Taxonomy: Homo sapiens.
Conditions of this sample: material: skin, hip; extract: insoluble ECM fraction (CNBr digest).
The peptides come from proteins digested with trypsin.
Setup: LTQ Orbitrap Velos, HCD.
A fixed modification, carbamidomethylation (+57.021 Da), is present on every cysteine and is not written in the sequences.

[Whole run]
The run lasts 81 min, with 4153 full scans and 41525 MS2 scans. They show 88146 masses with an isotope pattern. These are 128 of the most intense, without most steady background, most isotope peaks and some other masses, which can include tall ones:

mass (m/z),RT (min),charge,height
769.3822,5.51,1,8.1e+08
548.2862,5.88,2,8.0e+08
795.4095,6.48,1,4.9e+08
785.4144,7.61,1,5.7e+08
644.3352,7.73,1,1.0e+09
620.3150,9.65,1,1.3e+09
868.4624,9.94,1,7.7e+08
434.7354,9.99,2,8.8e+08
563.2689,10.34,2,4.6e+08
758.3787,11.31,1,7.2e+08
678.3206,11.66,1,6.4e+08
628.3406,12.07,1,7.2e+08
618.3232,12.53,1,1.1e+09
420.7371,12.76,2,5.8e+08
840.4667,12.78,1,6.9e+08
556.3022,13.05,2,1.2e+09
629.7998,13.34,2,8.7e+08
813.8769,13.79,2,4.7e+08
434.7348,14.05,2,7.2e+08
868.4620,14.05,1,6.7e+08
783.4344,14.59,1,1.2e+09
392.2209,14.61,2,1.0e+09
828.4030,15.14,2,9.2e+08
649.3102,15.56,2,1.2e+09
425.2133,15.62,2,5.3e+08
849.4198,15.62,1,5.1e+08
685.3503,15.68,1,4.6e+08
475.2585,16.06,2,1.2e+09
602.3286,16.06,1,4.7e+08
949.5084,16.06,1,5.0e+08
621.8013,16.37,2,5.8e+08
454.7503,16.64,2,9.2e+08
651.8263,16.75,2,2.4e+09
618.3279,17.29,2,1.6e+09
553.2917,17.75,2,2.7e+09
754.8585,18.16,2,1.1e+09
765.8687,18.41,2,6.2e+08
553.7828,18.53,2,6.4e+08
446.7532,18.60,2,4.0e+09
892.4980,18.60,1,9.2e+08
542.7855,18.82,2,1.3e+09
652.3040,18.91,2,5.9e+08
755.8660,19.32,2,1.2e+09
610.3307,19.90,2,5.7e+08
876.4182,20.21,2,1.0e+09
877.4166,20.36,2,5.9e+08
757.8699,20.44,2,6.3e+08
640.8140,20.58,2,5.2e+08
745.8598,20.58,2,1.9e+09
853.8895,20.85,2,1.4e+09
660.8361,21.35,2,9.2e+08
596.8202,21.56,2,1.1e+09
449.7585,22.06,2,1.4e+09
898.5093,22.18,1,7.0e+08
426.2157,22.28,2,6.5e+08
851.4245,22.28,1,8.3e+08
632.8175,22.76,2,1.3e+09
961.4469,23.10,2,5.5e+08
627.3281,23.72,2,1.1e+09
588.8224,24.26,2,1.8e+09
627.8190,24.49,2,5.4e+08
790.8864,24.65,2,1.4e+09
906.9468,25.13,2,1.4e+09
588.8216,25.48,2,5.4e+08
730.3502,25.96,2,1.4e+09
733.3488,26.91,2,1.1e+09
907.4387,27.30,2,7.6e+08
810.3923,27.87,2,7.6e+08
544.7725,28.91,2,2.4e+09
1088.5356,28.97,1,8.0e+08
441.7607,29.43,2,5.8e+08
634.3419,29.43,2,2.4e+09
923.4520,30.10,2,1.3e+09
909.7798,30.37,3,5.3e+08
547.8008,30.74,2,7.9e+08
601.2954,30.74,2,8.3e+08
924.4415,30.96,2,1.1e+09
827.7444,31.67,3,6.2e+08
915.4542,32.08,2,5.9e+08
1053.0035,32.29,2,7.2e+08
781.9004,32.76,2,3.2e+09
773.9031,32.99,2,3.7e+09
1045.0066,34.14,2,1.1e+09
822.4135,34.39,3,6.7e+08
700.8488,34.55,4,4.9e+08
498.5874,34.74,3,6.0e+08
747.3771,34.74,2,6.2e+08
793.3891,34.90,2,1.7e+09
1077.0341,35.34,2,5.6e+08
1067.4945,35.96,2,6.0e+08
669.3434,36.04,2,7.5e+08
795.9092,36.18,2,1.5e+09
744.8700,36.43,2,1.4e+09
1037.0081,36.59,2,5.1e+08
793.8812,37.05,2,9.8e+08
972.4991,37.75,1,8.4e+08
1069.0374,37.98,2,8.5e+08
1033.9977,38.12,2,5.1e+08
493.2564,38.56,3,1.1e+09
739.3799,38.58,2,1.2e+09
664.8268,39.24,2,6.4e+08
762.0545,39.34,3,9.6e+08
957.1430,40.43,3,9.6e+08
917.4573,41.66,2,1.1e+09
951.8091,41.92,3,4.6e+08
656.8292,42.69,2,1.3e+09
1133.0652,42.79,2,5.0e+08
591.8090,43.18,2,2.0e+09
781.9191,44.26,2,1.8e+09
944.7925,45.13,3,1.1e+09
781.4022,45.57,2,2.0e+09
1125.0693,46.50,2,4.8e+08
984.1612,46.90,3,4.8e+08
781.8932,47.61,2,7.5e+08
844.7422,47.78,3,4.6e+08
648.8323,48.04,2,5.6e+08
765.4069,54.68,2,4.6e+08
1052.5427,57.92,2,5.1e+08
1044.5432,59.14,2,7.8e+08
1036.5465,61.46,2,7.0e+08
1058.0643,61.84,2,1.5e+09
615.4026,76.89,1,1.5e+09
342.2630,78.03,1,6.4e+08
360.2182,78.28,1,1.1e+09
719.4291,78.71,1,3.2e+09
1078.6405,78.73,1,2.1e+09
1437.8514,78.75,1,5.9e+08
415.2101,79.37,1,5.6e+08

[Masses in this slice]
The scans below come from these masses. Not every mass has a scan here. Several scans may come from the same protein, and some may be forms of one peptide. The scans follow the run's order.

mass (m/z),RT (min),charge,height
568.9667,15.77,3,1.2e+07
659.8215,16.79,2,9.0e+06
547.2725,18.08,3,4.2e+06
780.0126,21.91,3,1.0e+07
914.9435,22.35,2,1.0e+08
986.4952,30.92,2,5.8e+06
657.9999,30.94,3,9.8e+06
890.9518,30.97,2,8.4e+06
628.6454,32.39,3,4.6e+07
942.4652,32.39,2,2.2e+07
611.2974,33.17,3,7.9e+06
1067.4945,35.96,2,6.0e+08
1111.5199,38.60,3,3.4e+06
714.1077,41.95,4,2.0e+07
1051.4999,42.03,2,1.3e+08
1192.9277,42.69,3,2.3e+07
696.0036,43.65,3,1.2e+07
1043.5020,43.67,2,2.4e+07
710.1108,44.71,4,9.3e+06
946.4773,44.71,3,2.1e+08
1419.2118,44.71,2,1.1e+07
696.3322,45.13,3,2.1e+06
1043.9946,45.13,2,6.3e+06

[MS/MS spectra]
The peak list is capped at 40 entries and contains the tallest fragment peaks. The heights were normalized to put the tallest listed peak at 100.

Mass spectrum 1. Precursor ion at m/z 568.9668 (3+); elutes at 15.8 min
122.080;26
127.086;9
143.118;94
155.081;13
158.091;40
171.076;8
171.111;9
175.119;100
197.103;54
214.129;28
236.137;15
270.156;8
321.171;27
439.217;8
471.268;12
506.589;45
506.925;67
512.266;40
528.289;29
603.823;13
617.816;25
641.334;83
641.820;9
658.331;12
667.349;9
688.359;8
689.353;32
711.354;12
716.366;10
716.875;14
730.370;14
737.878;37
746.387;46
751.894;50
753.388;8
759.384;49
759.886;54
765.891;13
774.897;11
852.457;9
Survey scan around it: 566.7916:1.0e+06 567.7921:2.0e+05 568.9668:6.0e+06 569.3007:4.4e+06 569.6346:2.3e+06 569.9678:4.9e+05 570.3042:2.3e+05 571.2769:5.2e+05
Explained peaks: 175.119 is y1; 143.118 is a2; 641.334 is y7; 759.886 is y16-17^2 isotope; 759.384 is y16-17^2; 512.266 is y16^3; 158.091 is y1-17; 528.289 is y6; 214.129 is RG internal; 321.171 is y7^2; 617.816 is b13^2; 236.137 is y5^2; 730.370 is b16^2; 765.891 is b17^2; 155.081 is PG internal; 471.268 is y5; 127.086 is PG-28 internal; 667.349 is b7; 171.111 is b2; 171.076 is P[Oxidation]G internal; 270.156 is RP[Oxidation] internal
ID: GLPGERGRP[Oxidation]GAP[Oxidation]GPAGAR
Conf.: doubtful, 25%
Alternative assignments: GLP[Oxidation]GERGRPGAP[Oxidation]GPAGAR (doubtful, 10%); something else (leaning, 65%)
Same sequence; the site is what is uncertain.
Source protein: Collagen alpha-1(I) chain (COL1A1, P02452), if the peptide is right

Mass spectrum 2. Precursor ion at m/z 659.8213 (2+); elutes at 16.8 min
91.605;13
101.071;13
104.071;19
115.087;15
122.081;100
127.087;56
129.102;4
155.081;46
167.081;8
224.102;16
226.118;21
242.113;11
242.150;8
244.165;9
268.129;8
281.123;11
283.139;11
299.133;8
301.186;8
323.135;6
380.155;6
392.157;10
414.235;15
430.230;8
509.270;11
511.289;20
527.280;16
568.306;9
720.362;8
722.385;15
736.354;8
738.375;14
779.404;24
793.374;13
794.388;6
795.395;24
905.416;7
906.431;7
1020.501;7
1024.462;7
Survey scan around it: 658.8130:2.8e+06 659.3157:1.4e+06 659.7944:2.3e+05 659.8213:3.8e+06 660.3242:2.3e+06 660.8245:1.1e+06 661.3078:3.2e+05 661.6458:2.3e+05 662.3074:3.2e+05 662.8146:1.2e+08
Explained peaks: 127.087 is a2; 155.081 is b2; 795.395 is y9; 226.118 is PQ internal; 511.289 is y5; 224.102 is b3-18; 414.235 is y4; 738.375 is y8; 101.071 is imm. Q; 281.123 is b4-18; 283.139 is GPQ internal; 242.113 is b3; 568.306 is y6; 244.165 is y2; 268.129 is GPP[Oxidation] internal; 299.133 is b4; 301.186 is y3; 1020.501 is y11; 906.431 is y10-17; 905.416 is b11; 129.102 is y1-18
ID: GPSGPQGP[Oxidation]GGPP[Oxidation]GPK
Conf.: leaning, 70%
Alternative assignments: something else (doubtful, 30%)
Source protein: Collagen alpha-1(I) chain (COL1A1, P02452), if the peptide is right

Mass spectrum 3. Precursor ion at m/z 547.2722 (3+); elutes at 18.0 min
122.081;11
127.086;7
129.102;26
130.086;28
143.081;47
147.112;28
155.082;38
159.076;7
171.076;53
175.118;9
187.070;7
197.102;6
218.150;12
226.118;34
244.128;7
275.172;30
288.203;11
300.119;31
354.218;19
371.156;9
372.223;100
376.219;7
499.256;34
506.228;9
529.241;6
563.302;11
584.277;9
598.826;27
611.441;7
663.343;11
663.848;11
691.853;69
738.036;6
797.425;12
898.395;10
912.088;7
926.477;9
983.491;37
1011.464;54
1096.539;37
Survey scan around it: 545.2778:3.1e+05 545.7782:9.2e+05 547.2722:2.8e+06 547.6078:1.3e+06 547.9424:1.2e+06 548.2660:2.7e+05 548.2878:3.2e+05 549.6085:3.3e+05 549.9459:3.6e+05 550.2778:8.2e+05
Explained peaks: 372.223 is y4; 691.853 is y15^2; 499.256 is y16^3; 226.118 is PGA internal; 300.119 is P[Oxidation]GE internal; 275.172 is y3; 147.112 is y1; 130.086 is y1-17; 598.826 is y13^2; 129.102 is y1-18; 218.150 is y2; 563.302 is y12^2; 663.343 is y14^2; 663.848 is y14^2 isotope; 898.395 is b10; 584.277 is P[Oxidation]GEAGR internal; 371.156 is P[Oxidation]GEA internal
ID: GSP[Oxidation]GEAGRP[Oxidation]GEAGLPGAK
Conf.: tentative, 40%
Alternative assignments: something else (tentative, 60%)
Source protein: Collagen alpha-1(I) chain (COL1A1, P02452), if the peptide is right

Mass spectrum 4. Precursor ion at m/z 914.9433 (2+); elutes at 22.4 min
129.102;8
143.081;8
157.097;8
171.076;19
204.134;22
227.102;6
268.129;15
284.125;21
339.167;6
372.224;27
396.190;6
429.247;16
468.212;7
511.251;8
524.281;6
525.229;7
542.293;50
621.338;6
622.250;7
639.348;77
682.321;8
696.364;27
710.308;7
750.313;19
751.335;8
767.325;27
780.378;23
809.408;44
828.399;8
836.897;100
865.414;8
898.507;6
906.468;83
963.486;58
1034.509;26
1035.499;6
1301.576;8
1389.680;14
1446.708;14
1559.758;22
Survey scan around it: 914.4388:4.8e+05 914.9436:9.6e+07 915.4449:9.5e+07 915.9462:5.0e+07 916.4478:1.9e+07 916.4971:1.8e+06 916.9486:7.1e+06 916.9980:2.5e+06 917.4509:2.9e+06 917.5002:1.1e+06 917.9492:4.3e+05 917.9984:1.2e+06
Explained peaks: 836.897 is y19^2; 906.468 is y10; 639.348 is y7; 963.486 is y11; 542.293 is y6; 809.408 is y9; 696.364 is y8; 372.224 is y4; 1034.509 is y12; 780.378 is y18^2; 204.134 is y2; 1559.758 is y18; 284.125 is GP[Oxidation]P[Oxidation] internal; 171.076 is GP[Oxidation] internal; 429.247 is y5; 268.129 is P[Oxidation]GP internal; 1446.708 is y17; 1389.680 is y16; 143.081 is GP[Oxidation]-28 internal; 157.097 is b2; 129.102 is a2; 865.414 is y20^2; 828.399 is y19-17^2; 468.212 is P[Oxidation]P[Oxidation]GPS internal; 525.229 is P[Oxidation]P[Oxidation]GPSG internal; 227.102 is P[Oxidation]P[Oxidation] internal; 396.190 is P[Oxidation]GPAG internal; 339.167 is AGPP[Oxidation] internal
ID: VGP[Oxidation]P[Oxidation]GPSGNAGPP[Oxidation]GPP[Oxidation]GPAGK
Conf.: fairly confident, 90%
Source protein: Collagen alpha-1(I) chain (COL1A1, P02452)

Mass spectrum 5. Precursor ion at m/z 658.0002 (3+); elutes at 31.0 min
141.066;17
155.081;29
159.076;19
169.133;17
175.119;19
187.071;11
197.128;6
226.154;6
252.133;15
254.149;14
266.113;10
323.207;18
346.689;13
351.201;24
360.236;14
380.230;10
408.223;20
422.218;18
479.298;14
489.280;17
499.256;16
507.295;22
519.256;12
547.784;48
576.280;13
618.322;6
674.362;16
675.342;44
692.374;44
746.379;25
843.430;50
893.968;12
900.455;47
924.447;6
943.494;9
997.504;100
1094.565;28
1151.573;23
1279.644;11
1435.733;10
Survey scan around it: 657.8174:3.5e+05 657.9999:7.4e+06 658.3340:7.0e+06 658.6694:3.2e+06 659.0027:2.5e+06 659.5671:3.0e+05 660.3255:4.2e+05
Explained peaks: 997.504 is y10; 843.430 is y8; 547.784 is y11^2; 900.455 is y9; 675.342 is y6; 155.081 is PG internal; 1094.565 is y11; 746.379 is y7; 351.201 is PGPV internal; 1151.573 is y12; 507.295 is PGPVGV internal; 408.223 is PGPVG internal; 175.119 is y1; 159.076 is a2; 422.218 is y8^2; 169.133 is PV-28 internal; 489.280 is y4; 499.256 is y10^2; 252.133 is PGP internal; 360.236 is y3; 254.149 is GPV internal; 576.280 is b7-18; 519.256 is b6-18; 187.071 is b2; 1279.644 is y13; 1435.733 is y15; 266.113 is b3-18; 618.322 is y5; 197.128 is PV internal
ID: GEPGPVGVQGPPGPAGEEGKR
Conf.: confident, 99%
Source protein: Collagen alpha-1(I) chain (COL1A1, P02452)

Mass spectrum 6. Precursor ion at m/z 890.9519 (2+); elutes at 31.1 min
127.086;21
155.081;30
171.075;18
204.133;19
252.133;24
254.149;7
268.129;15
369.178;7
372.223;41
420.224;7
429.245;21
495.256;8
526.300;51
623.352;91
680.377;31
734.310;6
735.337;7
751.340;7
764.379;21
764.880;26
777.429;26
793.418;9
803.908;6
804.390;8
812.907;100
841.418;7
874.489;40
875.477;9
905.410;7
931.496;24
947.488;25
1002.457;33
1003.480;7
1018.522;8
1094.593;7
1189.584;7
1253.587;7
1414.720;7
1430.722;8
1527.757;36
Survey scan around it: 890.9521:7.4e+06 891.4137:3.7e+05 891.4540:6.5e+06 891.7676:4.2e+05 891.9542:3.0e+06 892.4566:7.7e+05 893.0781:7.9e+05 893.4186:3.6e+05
Explained peaks: 812.907 is y19^2; 623.352 is y7; 526.300 is y6; 372.223 is y4; 874.489 is y10; 1527.757 is y18; 680.377 is y8; 155.081 is GP internal; 777.429 is y9; 764.880 is y18^2 isotope; 931.496 is y11; 252.133 is GPP internal; 127.086 is GP-28 internal; 429.245 is y5; 764.379 is y18^2; 204.133 is y2; 171.075 is P[Oxidation]G internal; 268.129 is GPP[Oxidation] internal; 804.390 is y19-17^2; 254.149 is b3; 841.418 is y20^2; 1414.720 is y17; 420.224 is PPGPA internal; 803.908 is y19-18^2
ID: VGPP[Oxidation]GPSGNAGPPGPPGPAGK
Conf.: doubtful, 30%
Alternative assignments: VGPPGPSGNAGPP[Oxidation]GPPGPAGK (doubtful, 30%); something else (tentative, 40%)
Same sequence; the site is what is uncertain.
Source protein: Collagen alpha-1(I) chain (COL1A1, P02452), if the peptide is right

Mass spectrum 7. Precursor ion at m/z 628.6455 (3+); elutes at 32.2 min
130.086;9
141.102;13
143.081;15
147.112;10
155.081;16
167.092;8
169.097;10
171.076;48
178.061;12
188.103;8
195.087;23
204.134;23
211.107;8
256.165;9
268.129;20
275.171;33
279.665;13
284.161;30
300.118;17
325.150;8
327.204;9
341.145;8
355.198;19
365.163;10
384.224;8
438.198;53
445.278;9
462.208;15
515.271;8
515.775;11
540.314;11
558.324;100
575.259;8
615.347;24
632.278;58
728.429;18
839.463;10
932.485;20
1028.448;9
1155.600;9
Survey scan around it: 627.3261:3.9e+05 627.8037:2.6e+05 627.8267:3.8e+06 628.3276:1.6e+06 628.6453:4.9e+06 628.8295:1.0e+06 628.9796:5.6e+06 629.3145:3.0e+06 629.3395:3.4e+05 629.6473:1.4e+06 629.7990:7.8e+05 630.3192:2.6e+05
Explained peaks: 558.324 is y6; 632.278 is b7; 438.198 is P[Oxidation]GPP[Oxidation]G internal; 171.076 is P[Oxidation]G internal; 275.171 is y3; 284.161 is GLP[Oxidation] internal; 204.134 is y2; 195.087 is b2; 268.129 is P[Oxidation]GP internal; 355.198 is P[Oxidation]GLA internal; 728.429 is y8; 300.118 is P[Oxidation]GE internal; 155.081 is GP internal; 462.208 is b5; 143.081 is P[Oxidation]G-28 internal; 279.665 is y6^2; 147.112 is y1; 839.463 is y9-17; 445.278 is y5; 1155.600 is y12; 130.086 is y1-17; 1028.448 is b11; 167.092 is a2; 325.150 is GPP[Oxidation]G internal; 575.259 is b6; 211.107 is PP[Oxidation] internal
ID: GHP[Oxidation]GPP[Oxidation]GPP[Oxidation]GEQGLP[Oxidation]GLAGK
Conf.: leaning, 70%
Alternative assignments: something else (doubtful, 30%)
Source protein: Collagen alpha-1(V) chain (COL5A1, P20908), if the peptide is right

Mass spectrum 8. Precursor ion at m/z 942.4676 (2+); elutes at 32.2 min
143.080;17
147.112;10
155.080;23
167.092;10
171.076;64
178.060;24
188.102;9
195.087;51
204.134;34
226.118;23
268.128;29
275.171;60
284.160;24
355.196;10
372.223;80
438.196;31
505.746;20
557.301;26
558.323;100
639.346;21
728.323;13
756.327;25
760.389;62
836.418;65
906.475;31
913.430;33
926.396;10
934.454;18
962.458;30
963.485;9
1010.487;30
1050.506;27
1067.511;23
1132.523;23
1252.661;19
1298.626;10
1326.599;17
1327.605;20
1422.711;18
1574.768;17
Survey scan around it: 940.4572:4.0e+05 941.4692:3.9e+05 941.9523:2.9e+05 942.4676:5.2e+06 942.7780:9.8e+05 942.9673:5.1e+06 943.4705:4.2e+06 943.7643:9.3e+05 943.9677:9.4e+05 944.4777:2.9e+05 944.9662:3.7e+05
Explained peaks: 558.323 is y6; 836.418 is y18-18^2; 760.389 is y16^2; 275.171 is y3; 195.087 is b2; 204.134 is y2; 438.196 is P[Oxidation]GPP[Oxidation]G internal; 268.128 is P[Oxidation]GP internal; 284.160 is GLP[Oxidation] internal; 1327.605 is b14 isotope; 1252.661 is y13; 1422.711 is y15; 1326.599 is b14; 167.092 is a2; 147.112 is y1; 355.196 is P[Oxidation]GLA internal
ID: GHP[Oxidation]GPP[Oxidation]GPP[Oxidation]GEQGLP[Oxidation]GLAGK
Conf.: doubtful, 35%
Alternative assignments: something else (leaning, 65%)
Source protein: Collagen alpha-1(V) chain (COL5A1, P20908), if the peptide is right

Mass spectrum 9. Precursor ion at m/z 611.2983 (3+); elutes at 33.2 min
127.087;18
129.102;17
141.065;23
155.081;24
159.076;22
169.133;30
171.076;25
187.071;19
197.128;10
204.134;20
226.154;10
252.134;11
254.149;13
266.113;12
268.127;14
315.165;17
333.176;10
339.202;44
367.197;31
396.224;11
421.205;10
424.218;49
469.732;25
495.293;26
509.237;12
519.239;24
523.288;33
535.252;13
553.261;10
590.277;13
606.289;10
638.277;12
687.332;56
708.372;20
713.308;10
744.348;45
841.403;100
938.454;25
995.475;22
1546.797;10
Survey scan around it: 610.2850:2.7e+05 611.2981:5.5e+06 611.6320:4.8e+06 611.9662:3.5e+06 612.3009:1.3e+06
Explained peaks: 841.403 is y9; 687.332 is y7; 424.218 is P[Oxidation]GPVG internal; 744.348 is y8; 523.288 is P[Oxidation]GPVGV internal; 367.197 is P[Oxidation]GPV internal; 169.133 is PV-28 internal; 171.076 is P[Oxidation]G internal; 469.732 is y10^2; 938.454 is y10; 155.081 is GP internal; 519.239 is y5; 995.475 is y11; 159.076 is a2; 204.134 is y2; 187.071 is b2; 127.087 is GP-28 internal; 129.102 is y1-18; 315.165 is y3-18; 268.127 is P[Oxidation]GP internal; 535.252 is b6-18; 254.149 is GPV internal; 590.277 is y6; 509.237 is PGPAGE internal; 252.134 is GPP internal; 421.205 is y9^2; 333.176 is y3; 553.261 is b6; 197.128 is PV internal
ID: GEP[Oxidation]GPVGVQGPPGPAGEEGK
Conf.: leaning, 65%
Alternative assignments: GEPGP[Oxidation]VGVQGPPGPAGEEGK (doubtful, 10%); something else (doubtful, 25%)
Same sequence; the site is what is uncertain.
Source protein: Collagen alpha-1(I) chain (COL1A1, P02452), if the peptide is right

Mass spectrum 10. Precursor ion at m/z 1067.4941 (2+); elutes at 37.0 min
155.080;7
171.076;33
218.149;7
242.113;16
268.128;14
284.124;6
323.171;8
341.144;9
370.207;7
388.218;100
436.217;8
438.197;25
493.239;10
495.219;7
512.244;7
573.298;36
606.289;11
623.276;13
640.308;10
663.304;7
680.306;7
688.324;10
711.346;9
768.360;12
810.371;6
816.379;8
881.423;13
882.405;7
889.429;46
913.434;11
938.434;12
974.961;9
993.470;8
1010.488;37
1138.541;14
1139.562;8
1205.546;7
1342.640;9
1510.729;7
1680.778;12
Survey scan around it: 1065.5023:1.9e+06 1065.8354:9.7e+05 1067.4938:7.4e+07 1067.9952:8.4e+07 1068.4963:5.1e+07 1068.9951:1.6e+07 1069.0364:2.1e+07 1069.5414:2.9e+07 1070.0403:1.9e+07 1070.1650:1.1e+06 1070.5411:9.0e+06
Explained peaks: 388.218 is y4; 889.429 is y20^2; 1010.488 is y11; 573.298 is y6; 171.076 is P[Oxidation]G internal; 438.197 is P[Oxidation]GPP[Oxidation]G internal; 242.113 is QP[Oxidation] internal; 268.128 is P[Oxidation]GP internal; 1138.541 is y13; 1680.778 is y19; 913.434 is y10; 493.239 is PP[Oxidation]GPAG internal; 688.324 is y7; 341.144 is PGAD internal; 1342.640 is y15; 323.171 is AGPP internal; 436.217 is PP[Oxidation]GPA internal; 816.379 is y9; 993.470 is y11-17; 663.304 is y15-17^2; 218.149 is y2; 155.080 is GP internal; 370.207 is y4-18; 1510.729 is y17; 495.219 is PPGADG internal
ID: GEP[Oxidation]GPP[Oxidation]GPAGFAGPPGADGQP[Oxidation]GAK
Conf.: tentative, 50%
Alternative assignments: GEPGP[Oxidation]P[Oxidation]GPAGFAGPPGADGQP[Oxidation]GAK (doubtful, 20%); something else (doubtful, 30%)
Same sequence; the site is what is uncertain.
Source protein: Collagen alpha-1(I) chain (COL1A1, P02452), if the peptide is right

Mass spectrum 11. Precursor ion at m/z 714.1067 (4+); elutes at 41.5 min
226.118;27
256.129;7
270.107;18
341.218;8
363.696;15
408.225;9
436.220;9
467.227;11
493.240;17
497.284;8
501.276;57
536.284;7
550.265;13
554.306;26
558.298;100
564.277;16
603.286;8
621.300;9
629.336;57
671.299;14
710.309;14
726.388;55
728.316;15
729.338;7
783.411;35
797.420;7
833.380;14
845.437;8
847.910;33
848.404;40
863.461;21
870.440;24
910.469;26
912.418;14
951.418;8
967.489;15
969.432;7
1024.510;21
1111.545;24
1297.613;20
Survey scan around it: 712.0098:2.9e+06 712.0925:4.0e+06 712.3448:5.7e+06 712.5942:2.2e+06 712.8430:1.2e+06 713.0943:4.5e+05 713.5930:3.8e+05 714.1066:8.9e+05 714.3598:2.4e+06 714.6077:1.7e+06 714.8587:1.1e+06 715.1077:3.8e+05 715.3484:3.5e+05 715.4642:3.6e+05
Explained peaks: 558.298 is y6; 501.276 is y5; 629.336 is y7; 726.388 is y8; 848.404 is y19^2 isotope; 783.411 is y9; 847.910 is y19^2; 226.118 is GPA internal; 1111.545 is y13; 870.440 is y10; 1024.510 is y12; 863.461 is b10; 1297.613 is y15; 270.107 is PGD internal; 493.240 is PP[Oxidation]GPAG internal; 363.696 is y8^2; 967.489 is y11; 467.227 is P[Oxidation]GPAGA internal; 436.220 is PP[Oxidation]GPA internal; 408.225 is b5-18; 256.129 is TGP internal
ID: GLTGPIGPP[Oxidation]GPAGAPGDKGESGPSGPAGPTGAR
Conf.: doubtful, 35%
Alternative assignments: something else (leaning, 65%)
Source protein: Collagen alpha-1(I) chain (COL1A1, P02452), if the peptide is right

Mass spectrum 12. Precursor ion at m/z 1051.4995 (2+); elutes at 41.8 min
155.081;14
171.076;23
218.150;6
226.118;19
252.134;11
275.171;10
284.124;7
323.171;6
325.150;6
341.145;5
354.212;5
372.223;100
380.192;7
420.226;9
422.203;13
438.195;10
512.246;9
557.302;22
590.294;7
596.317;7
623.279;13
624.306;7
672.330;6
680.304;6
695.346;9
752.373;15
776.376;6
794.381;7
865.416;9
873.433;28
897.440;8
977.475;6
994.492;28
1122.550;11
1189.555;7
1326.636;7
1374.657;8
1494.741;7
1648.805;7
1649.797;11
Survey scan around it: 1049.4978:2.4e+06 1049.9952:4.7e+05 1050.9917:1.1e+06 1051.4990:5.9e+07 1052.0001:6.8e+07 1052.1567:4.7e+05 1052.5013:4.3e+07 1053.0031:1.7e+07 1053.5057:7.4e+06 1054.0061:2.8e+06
Explained peaks: 372.223 is y4; 994.492 is y11; 171.076 is P[Oxidation]G internal; 557.302 is y6; 226.118 is QP internal; 155.081 is PG internal; 422.203 is PGPP[Oxidation]G internal; 252.134 is PGP internal; 1122.550 is y13; 275.171 is y3; 438.195 is b5; 897.440 is y10; 1494.741 is y17; 1326.636 is y15; 284.124 is b3; 323.171 is AGPP internal; 776.376 is y18^2; 218.150 is y2; 672.330 is y7; 325.150 is GPP[Oxidation]G internal; 977.475 is y11-17; 354.212 is y4-18; 341.145 is b4
ID: GEPGPP[Oxidation]GPAGFAGPPGADGQPGAK
Conf.: doubtful, 35%
Alternative assignments: GEP[Oxidation]GPPGPAGFAGPPGADGQPGAK (doubtful, 25%); GEPGP[Oxidation]PGPAGFAGPPGADGQPGAK (doubtful, 10%); something else (doubtful, 30%)
Same sequence; the site is what is uncertain.
Source protein: Collagen alpha-1(I) chain (COL1A1, P02452), if the peptide is right

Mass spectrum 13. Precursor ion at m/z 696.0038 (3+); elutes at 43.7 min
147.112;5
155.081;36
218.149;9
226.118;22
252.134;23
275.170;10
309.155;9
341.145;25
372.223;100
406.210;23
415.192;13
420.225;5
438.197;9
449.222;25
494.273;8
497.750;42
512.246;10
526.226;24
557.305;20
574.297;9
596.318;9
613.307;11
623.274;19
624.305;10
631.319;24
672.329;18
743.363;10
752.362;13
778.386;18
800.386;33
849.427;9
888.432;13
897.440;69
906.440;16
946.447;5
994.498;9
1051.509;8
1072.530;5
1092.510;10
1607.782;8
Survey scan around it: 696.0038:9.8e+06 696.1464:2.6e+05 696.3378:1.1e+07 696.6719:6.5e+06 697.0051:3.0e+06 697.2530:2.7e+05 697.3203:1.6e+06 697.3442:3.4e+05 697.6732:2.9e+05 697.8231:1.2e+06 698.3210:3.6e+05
Explained peaks: 372.223 is y4; 897.440 is y10; 497.750 is y11^2; 155.081 is PG internal; 800.386 is y9; 449.222 is y10^2; 341.145 is b4; 526.226 is PGADGQ internal; 252.134 is PGP internal; 406.210 is PGPPG internal; 226.118 is QP internal; 557.305 is y6; 672.329 is y7; 743.363 is y8; 1092.510 is b13; 275.170 is y3; 218.149 is y2; 994.498 is y11; 309.155 is GPPG internal; 438.197 is b5; 1051.509 is y12; 147.112 is y1; 420.225 is PPGPA internal; 946.447 is b11-18
ID: GEPGPPGPAGFAGPPGADGQPGAK
Conf.: confident, 99%
Source protein: Collagen alpha-1(I) chain (COL1A1, P02452)

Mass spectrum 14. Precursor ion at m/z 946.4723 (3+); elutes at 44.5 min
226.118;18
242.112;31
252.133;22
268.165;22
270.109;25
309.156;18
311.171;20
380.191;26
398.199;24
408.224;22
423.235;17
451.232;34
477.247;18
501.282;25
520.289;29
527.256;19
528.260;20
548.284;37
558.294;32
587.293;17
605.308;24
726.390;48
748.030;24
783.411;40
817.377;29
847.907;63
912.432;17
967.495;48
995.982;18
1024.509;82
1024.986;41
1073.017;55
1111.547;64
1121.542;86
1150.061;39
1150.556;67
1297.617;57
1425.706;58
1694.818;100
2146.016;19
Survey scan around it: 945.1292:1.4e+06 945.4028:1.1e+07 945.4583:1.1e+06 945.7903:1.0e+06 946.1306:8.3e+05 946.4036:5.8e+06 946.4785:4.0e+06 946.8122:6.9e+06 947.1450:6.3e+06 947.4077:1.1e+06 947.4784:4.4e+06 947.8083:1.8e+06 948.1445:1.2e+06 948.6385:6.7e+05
Explained peaks: 1694.818 is y19; 1121.542 is y26^2; 1024.509 is y12; 1150.556 is y27^2 isotope; 1111.547 is y13; 847.907 is y19^2; 1425.706 is y16; 1297.617 is y15; 1073.017 is y25^2; 726.390 is y8; 967.495 is y11; 783.411 is y9; 1150.061 is y27^2; 451.232 is PGPAGA internal; 558.294 is y6; 242.112 is SGP internal; 380.191 is PGPAG internal; 501.282 is y5; 270.109 is PGD internal; 252.133 is GPP internal; 408.224 is b5-18; 268.165 is GPI internal; 311.171 is b4-18; 226.118 is GPA internal; 995.982 is y23^2; 309.156 is GPPG internal; 477.247 is PPGPAG internal
ID: GLTGPIGPPGPAGAPGDKGESGPSGPAGPTGAR
Conf.: fairly confident, 90%
Source protein: Collagen alpha-1(I) chain (COL1A1, P02452)

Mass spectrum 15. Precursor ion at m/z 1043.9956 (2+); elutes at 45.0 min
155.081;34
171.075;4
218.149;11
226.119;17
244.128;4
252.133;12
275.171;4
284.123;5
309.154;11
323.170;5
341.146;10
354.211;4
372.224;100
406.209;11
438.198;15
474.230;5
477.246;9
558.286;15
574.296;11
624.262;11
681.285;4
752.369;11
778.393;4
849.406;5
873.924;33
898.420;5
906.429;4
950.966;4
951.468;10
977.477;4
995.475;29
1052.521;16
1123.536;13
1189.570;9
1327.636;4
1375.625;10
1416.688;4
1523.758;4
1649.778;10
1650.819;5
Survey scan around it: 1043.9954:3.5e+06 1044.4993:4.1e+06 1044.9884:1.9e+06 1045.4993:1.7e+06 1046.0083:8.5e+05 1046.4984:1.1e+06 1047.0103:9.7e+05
Against scan 13, this peptide measures about 0.99 Da heavier. Recurring here: that scan's b4, b5, y2, y3 and y4. Shifted by that mass: scan 13's y6 to 558.286, y10 to 898.420, y11 to 995.475.
Explained peaks: 372.224 is y4; 155.081 is PG internal; 873.924 is y20^2; 995.475 is y11; 226.119 is GPA internal; 1052.521 is y12; 558.286 is y6; 438.198 is b5; 1123.536 is y13; 252.133 is PGP internal; 218.149 is y2; 406.209 is PGPPG internal; 309.154 is GPPG internal; 341.146 is b4; 1649.778 is y19; 1189.570 is b14; 477.246 is PPGPAG internal; 898.420 is y10; 323.170 is PGPA internal; 284.123 is b3; 275.171 is y3; 354.211 is y4-18; 977.477 is y11-18; 950.966 is y22^2; 1327.636 is y15
ID: GEPGPPGPAGFAGPPGADGQ[Deamidated]PGAK
Conf.: confident, 98%
Source protein: Collagen alpha-1(I) chain (COL1A1, P02452)

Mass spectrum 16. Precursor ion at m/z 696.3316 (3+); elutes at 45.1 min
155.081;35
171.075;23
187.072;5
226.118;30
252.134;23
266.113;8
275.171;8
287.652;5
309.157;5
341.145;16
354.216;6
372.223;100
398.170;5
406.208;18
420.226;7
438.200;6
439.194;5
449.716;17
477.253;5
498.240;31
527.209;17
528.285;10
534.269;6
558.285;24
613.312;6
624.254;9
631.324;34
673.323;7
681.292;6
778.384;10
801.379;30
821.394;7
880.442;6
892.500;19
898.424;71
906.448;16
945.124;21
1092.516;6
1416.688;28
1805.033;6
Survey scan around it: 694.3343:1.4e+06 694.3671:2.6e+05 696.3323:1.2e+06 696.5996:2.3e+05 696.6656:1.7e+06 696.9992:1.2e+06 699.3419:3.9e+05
The same neutral mass as scan 15, in a different charge state and at about the same time. Shared peaks include that scan's b4, b5, y3, y4, y6 and y10.
Explained peaks: 372.223 is y4; 898.424 is y10; 155.081 is PG internal; 498.240 is y11^2; 801.379 is y9; 226.118 is GPA internal; 558.285 is y6; 252.134 is PGP internal; 406.208 is PGPPG internal; 449.716 is y10^2; 527.209 is PGADGQ[Deamidated] internal; 341.145 is b4; 266.113 is b3-18; 275.171 is y3; 420.226 is PPGPA internal; 673.323 is y7; 438.200 is b5; 354.216 is y4-18; 1092.516 is b13; 187.072 is b2; 309.157 is GPPG internal
ID: GEPGPPGPAGFAGPPGADGQ[Deamidated]PGAK
Conf.: fairly confident, 90%
Source protein: Collagen alpha-1(I) chain (COL1A1, P02452)

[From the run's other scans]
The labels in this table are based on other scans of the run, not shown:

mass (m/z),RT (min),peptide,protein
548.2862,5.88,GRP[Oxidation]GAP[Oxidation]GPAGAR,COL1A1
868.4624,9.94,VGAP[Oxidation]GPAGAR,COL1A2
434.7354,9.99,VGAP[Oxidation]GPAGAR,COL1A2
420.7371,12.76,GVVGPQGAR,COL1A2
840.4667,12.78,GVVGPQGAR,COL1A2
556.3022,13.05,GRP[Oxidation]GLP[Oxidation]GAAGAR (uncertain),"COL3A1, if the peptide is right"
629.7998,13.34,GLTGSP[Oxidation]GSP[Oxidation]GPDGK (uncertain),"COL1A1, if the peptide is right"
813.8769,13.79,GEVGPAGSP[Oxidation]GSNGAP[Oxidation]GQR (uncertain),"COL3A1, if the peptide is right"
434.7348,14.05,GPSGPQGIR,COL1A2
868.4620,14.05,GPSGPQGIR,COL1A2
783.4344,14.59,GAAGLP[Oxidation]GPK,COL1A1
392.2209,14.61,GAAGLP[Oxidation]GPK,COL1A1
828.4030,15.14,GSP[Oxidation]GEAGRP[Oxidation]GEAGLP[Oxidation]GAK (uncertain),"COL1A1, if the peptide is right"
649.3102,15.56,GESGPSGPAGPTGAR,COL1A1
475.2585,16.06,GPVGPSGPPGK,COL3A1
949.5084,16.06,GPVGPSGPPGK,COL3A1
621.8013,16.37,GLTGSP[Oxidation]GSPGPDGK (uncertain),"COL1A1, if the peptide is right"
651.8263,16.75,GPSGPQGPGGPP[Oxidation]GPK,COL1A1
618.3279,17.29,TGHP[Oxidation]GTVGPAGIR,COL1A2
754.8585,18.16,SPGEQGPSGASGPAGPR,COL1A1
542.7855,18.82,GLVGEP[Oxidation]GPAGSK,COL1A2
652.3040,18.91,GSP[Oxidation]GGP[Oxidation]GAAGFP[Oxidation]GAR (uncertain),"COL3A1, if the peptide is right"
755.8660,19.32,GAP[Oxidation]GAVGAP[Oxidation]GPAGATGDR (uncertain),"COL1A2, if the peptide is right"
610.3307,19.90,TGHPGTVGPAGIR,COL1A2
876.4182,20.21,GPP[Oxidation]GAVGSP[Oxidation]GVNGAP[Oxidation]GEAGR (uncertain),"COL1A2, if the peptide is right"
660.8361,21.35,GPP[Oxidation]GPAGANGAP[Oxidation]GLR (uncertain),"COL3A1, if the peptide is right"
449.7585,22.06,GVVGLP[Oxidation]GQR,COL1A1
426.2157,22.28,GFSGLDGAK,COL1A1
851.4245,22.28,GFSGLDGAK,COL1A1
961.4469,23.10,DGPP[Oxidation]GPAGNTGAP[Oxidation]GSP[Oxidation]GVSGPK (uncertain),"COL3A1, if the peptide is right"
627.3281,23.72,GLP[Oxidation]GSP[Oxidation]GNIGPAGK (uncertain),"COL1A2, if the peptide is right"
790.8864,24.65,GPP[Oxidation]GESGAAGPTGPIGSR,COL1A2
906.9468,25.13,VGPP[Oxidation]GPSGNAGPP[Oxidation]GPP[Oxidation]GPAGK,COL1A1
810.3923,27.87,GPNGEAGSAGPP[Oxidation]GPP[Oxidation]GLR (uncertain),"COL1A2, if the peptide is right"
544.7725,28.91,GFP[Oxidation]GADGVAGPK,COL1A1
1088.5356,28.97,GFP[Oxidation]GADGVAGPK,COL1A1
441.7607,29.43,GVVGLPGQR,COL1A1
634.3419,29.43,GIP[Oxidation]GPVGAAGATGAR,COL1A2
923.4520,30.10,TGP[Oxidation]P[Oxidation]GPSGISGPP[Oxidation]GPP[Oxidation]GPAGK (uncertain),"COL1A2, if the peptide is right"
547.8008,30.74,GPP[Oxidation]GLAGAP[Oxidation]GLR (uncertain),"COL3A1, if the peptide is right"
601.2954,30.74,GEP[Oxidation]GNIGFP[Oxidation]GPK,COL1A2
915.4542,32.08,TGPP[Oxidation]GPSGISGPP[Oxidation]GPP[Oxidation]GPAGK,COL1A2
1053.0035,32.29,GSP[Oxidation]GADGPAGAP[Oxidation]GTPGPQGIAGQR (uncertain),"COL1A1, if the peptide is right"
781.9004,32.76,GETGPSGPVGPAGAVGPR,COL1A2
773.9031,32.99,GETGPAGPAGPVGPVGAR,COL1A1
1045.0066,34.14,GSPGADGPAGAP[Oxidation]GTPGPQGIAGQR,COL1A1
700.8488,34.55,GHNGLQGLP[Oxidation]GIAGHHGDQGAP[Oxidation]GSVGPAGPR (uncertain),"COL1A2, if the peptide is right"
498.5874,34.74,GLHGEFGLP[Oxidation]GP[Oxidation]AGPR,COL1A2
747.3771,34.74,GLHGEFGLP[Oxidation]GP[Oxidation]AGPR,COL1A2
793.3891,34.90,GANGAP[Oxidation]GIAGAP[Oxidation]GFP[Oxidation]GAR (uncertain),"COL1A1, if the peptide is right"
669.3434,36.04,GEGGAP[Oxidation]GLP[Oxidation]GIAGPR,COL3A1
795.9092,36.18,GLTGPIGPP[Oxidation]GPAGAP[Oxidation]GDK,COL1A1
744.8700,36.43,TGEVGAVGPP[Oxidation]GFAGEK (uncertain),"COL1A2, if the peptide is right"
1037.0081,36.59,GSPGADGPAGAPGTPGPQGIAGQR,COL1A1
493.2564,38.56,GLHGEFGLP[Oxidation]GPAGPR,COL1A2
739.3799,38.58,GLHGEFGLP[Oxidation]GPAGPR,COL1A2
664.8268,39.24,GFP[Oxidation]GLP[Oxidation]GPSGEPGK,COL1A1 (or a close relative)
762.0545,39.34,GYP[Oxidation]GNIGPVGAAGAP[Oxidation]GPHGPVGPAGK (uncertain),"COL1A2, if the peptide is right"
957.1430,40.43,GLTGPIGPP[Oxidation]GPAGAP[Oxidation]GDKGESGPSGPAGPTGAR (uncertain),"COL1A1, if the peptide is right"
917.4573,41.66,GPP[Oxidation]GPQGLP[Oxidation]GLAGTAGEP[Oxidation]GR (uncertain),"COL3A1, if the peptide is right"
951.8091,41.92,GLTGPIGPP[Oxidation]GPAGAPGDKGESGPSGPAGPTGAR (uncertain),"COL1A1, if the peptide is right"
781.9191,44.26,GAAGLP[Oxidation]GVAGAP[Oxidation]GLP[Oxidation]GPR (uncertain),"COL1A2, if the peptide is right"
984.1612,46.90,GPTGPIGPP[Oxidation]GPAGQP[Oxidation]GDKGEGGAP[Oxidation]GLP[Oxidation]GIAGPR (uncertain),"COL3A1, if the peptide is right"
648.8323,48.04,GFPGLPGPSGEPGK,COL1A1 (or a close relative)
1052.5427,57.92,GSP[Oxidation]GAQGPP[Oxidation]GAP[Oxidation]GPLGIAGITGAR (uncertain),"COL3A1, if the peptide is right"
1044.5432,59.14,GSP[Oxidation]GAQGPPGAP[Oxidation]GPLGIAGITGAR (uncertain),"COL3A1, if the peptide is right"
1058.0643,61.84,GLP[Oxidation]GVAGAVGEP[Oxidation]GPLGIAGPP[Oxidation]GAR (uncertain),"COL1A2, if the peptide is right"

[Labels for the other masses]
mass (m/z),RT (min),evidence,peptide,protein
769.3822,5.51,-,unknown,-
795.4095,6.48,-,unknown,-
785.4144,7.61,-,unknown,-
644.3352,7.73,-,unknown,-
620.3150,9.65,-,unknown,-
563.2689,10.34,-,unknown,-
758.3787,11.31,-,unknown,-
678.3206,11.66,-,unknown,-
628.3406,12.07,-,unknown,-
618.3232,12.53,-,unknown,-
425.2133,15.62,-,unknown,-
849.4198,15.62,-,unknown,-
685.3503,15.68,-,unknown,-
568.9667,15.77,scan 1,GLPGERGRP[Oxidation]GAP[Oxidation]GPAGAR (only a guess),"COL1A1, if the peptide is right"
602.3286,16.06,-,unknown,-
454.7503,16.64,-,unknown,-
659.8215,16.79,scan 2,GPSGPQGP[Oxidation]GGPP[Oxidation]GPK (uncertain),"COL1A1, if the peptide is right"
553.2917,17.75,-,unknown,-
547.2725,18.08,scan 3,GSP[Oxidation]GEAGRP[Oxidation]GEAGLPGAK (only a guess),"COL1A1, if the peptide is right"
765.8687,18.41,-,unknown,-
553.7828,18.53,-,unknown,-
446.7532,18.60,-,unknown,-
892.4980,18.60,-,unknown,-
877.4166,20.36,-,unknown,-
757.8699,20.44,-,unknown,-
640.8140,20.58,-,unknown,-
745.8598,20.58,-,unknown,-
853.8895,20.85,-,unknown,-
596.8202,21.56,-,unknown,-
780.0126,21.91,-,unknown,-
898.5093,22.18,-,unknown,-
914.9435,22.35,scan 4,VGP[Oxidation]P[Oxidation]GPSGNAGPP[Oxidation]GPP[Oxidation]GPAGK,COL1A1
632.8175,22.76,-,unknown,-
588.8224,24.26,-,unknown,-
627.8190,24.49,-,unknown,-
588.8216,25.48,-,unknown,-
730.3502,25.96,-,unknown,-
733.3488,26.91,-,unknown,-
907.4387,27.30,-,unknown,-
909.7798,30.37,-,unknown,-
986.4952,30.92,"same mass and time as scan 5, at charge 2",GEPGPVGVQGPPGPAGEEGKR,COL1A1
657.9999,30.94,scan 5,GEPGPVGVQGPPGPAGEEGKR,COL1A1
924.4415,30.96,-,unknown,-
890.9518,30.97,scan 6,VGPP[Oxidation]GPSGNAGPPGPPGPAGK (only a guess),"COL1A1, if the peptide is right"
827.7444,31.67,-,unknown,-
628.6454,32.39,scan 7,GHP[Oxidation]GPP[Oxidation]GPP[Oxidation]GEQGLP[Oxidation]GLAGK (uncertain),"COL5A1, if the peptide is right"
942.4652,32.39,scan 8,GHP[Oxidation]GPP[Oxidation]GPP[Oxidation]GEQGLP[Oxidation]GLAGK (only a guess),"COL5A1, if the peptide is right"
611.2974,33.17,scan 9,GEP[Oxidation]GPVGVQGPPGPAGEEGK (uncertain),"COL1A1, if the peptide is right"
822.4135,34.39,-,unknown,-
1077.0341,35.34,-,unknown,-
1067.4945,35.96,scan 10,GEP[Oxidation]GPP[Oxidation]GPAGFAGPPGADGQP[Oxidation]GAK (uncertain),"COL1A1, if the peptide is right"
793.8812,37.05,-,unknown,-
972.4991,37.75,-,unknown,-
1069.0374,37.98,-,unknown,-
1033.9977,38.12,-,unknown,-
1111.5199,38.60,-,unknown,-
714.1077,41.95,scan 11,GLTGPIGPP[Oxidation]GPAGAPGDKGESGPSGPAGPTGAR (only a guess),"COL1A1, if the peptide is right"
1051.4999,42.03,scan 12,GEPGPP[Oxidation]GPAGFAGPPGADGQPGAK (only a guess),"COL1A1, if the peptide is right"
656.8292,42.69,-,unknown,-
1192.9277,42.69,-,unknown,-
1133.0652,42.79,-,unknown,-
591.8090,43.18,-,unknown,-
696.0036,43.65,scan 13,GEPGPPGPAGFAGPPGADGQPGAK,COL1A1
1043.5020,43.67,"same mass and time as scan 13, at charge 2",GEPGPPGPAGFAGPPGADGQPGAK,COL1A1
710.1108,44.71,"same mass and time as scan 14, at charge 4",GLTGPIGPPGPAGAPGDKGESGPSGPAGPTGAR,COL1A1
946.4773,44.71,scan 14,GLTGPIGPPGPAGAPGDKGESGPSGPAGPTGAR,COL1A1
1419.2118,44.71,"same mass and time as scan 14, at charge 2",GLTGPIGPPGPAGAPGDKGESGPSGPAGPTGAR,COL1A1
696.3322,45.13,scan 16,GEPGPPGPAGFAGPPGADGQ[Deamidated]PGAK,COL1A1
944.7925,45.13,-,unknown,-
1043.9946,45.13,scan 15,GEPGPPGPAGFAGPPGADGQ[Deamidated]PGAK,COL1A1
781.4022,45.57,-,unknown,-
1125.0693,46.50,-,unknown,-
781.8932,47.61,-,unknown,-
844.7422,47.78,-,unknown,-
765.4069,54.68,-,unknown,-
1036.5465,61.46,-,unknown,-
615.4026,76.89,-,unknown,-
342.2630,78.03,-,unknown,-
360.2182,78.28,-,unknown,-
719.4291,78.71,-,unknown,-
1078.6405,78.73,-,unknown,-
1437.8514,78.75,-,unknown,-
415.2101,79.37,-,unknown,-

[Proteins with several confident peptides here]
- Scans 4, 5, 13, 14, 15 and 16: 4 peptides of Collagen alpha-1(I) chain (COL1A1, P02452). These scans cover residues 449-469, 764-796, 803-826 and 883-903 of its 1464 residues. Scans 1, 2, 3, 6, 9, 10, 11 and 12 may belong here too.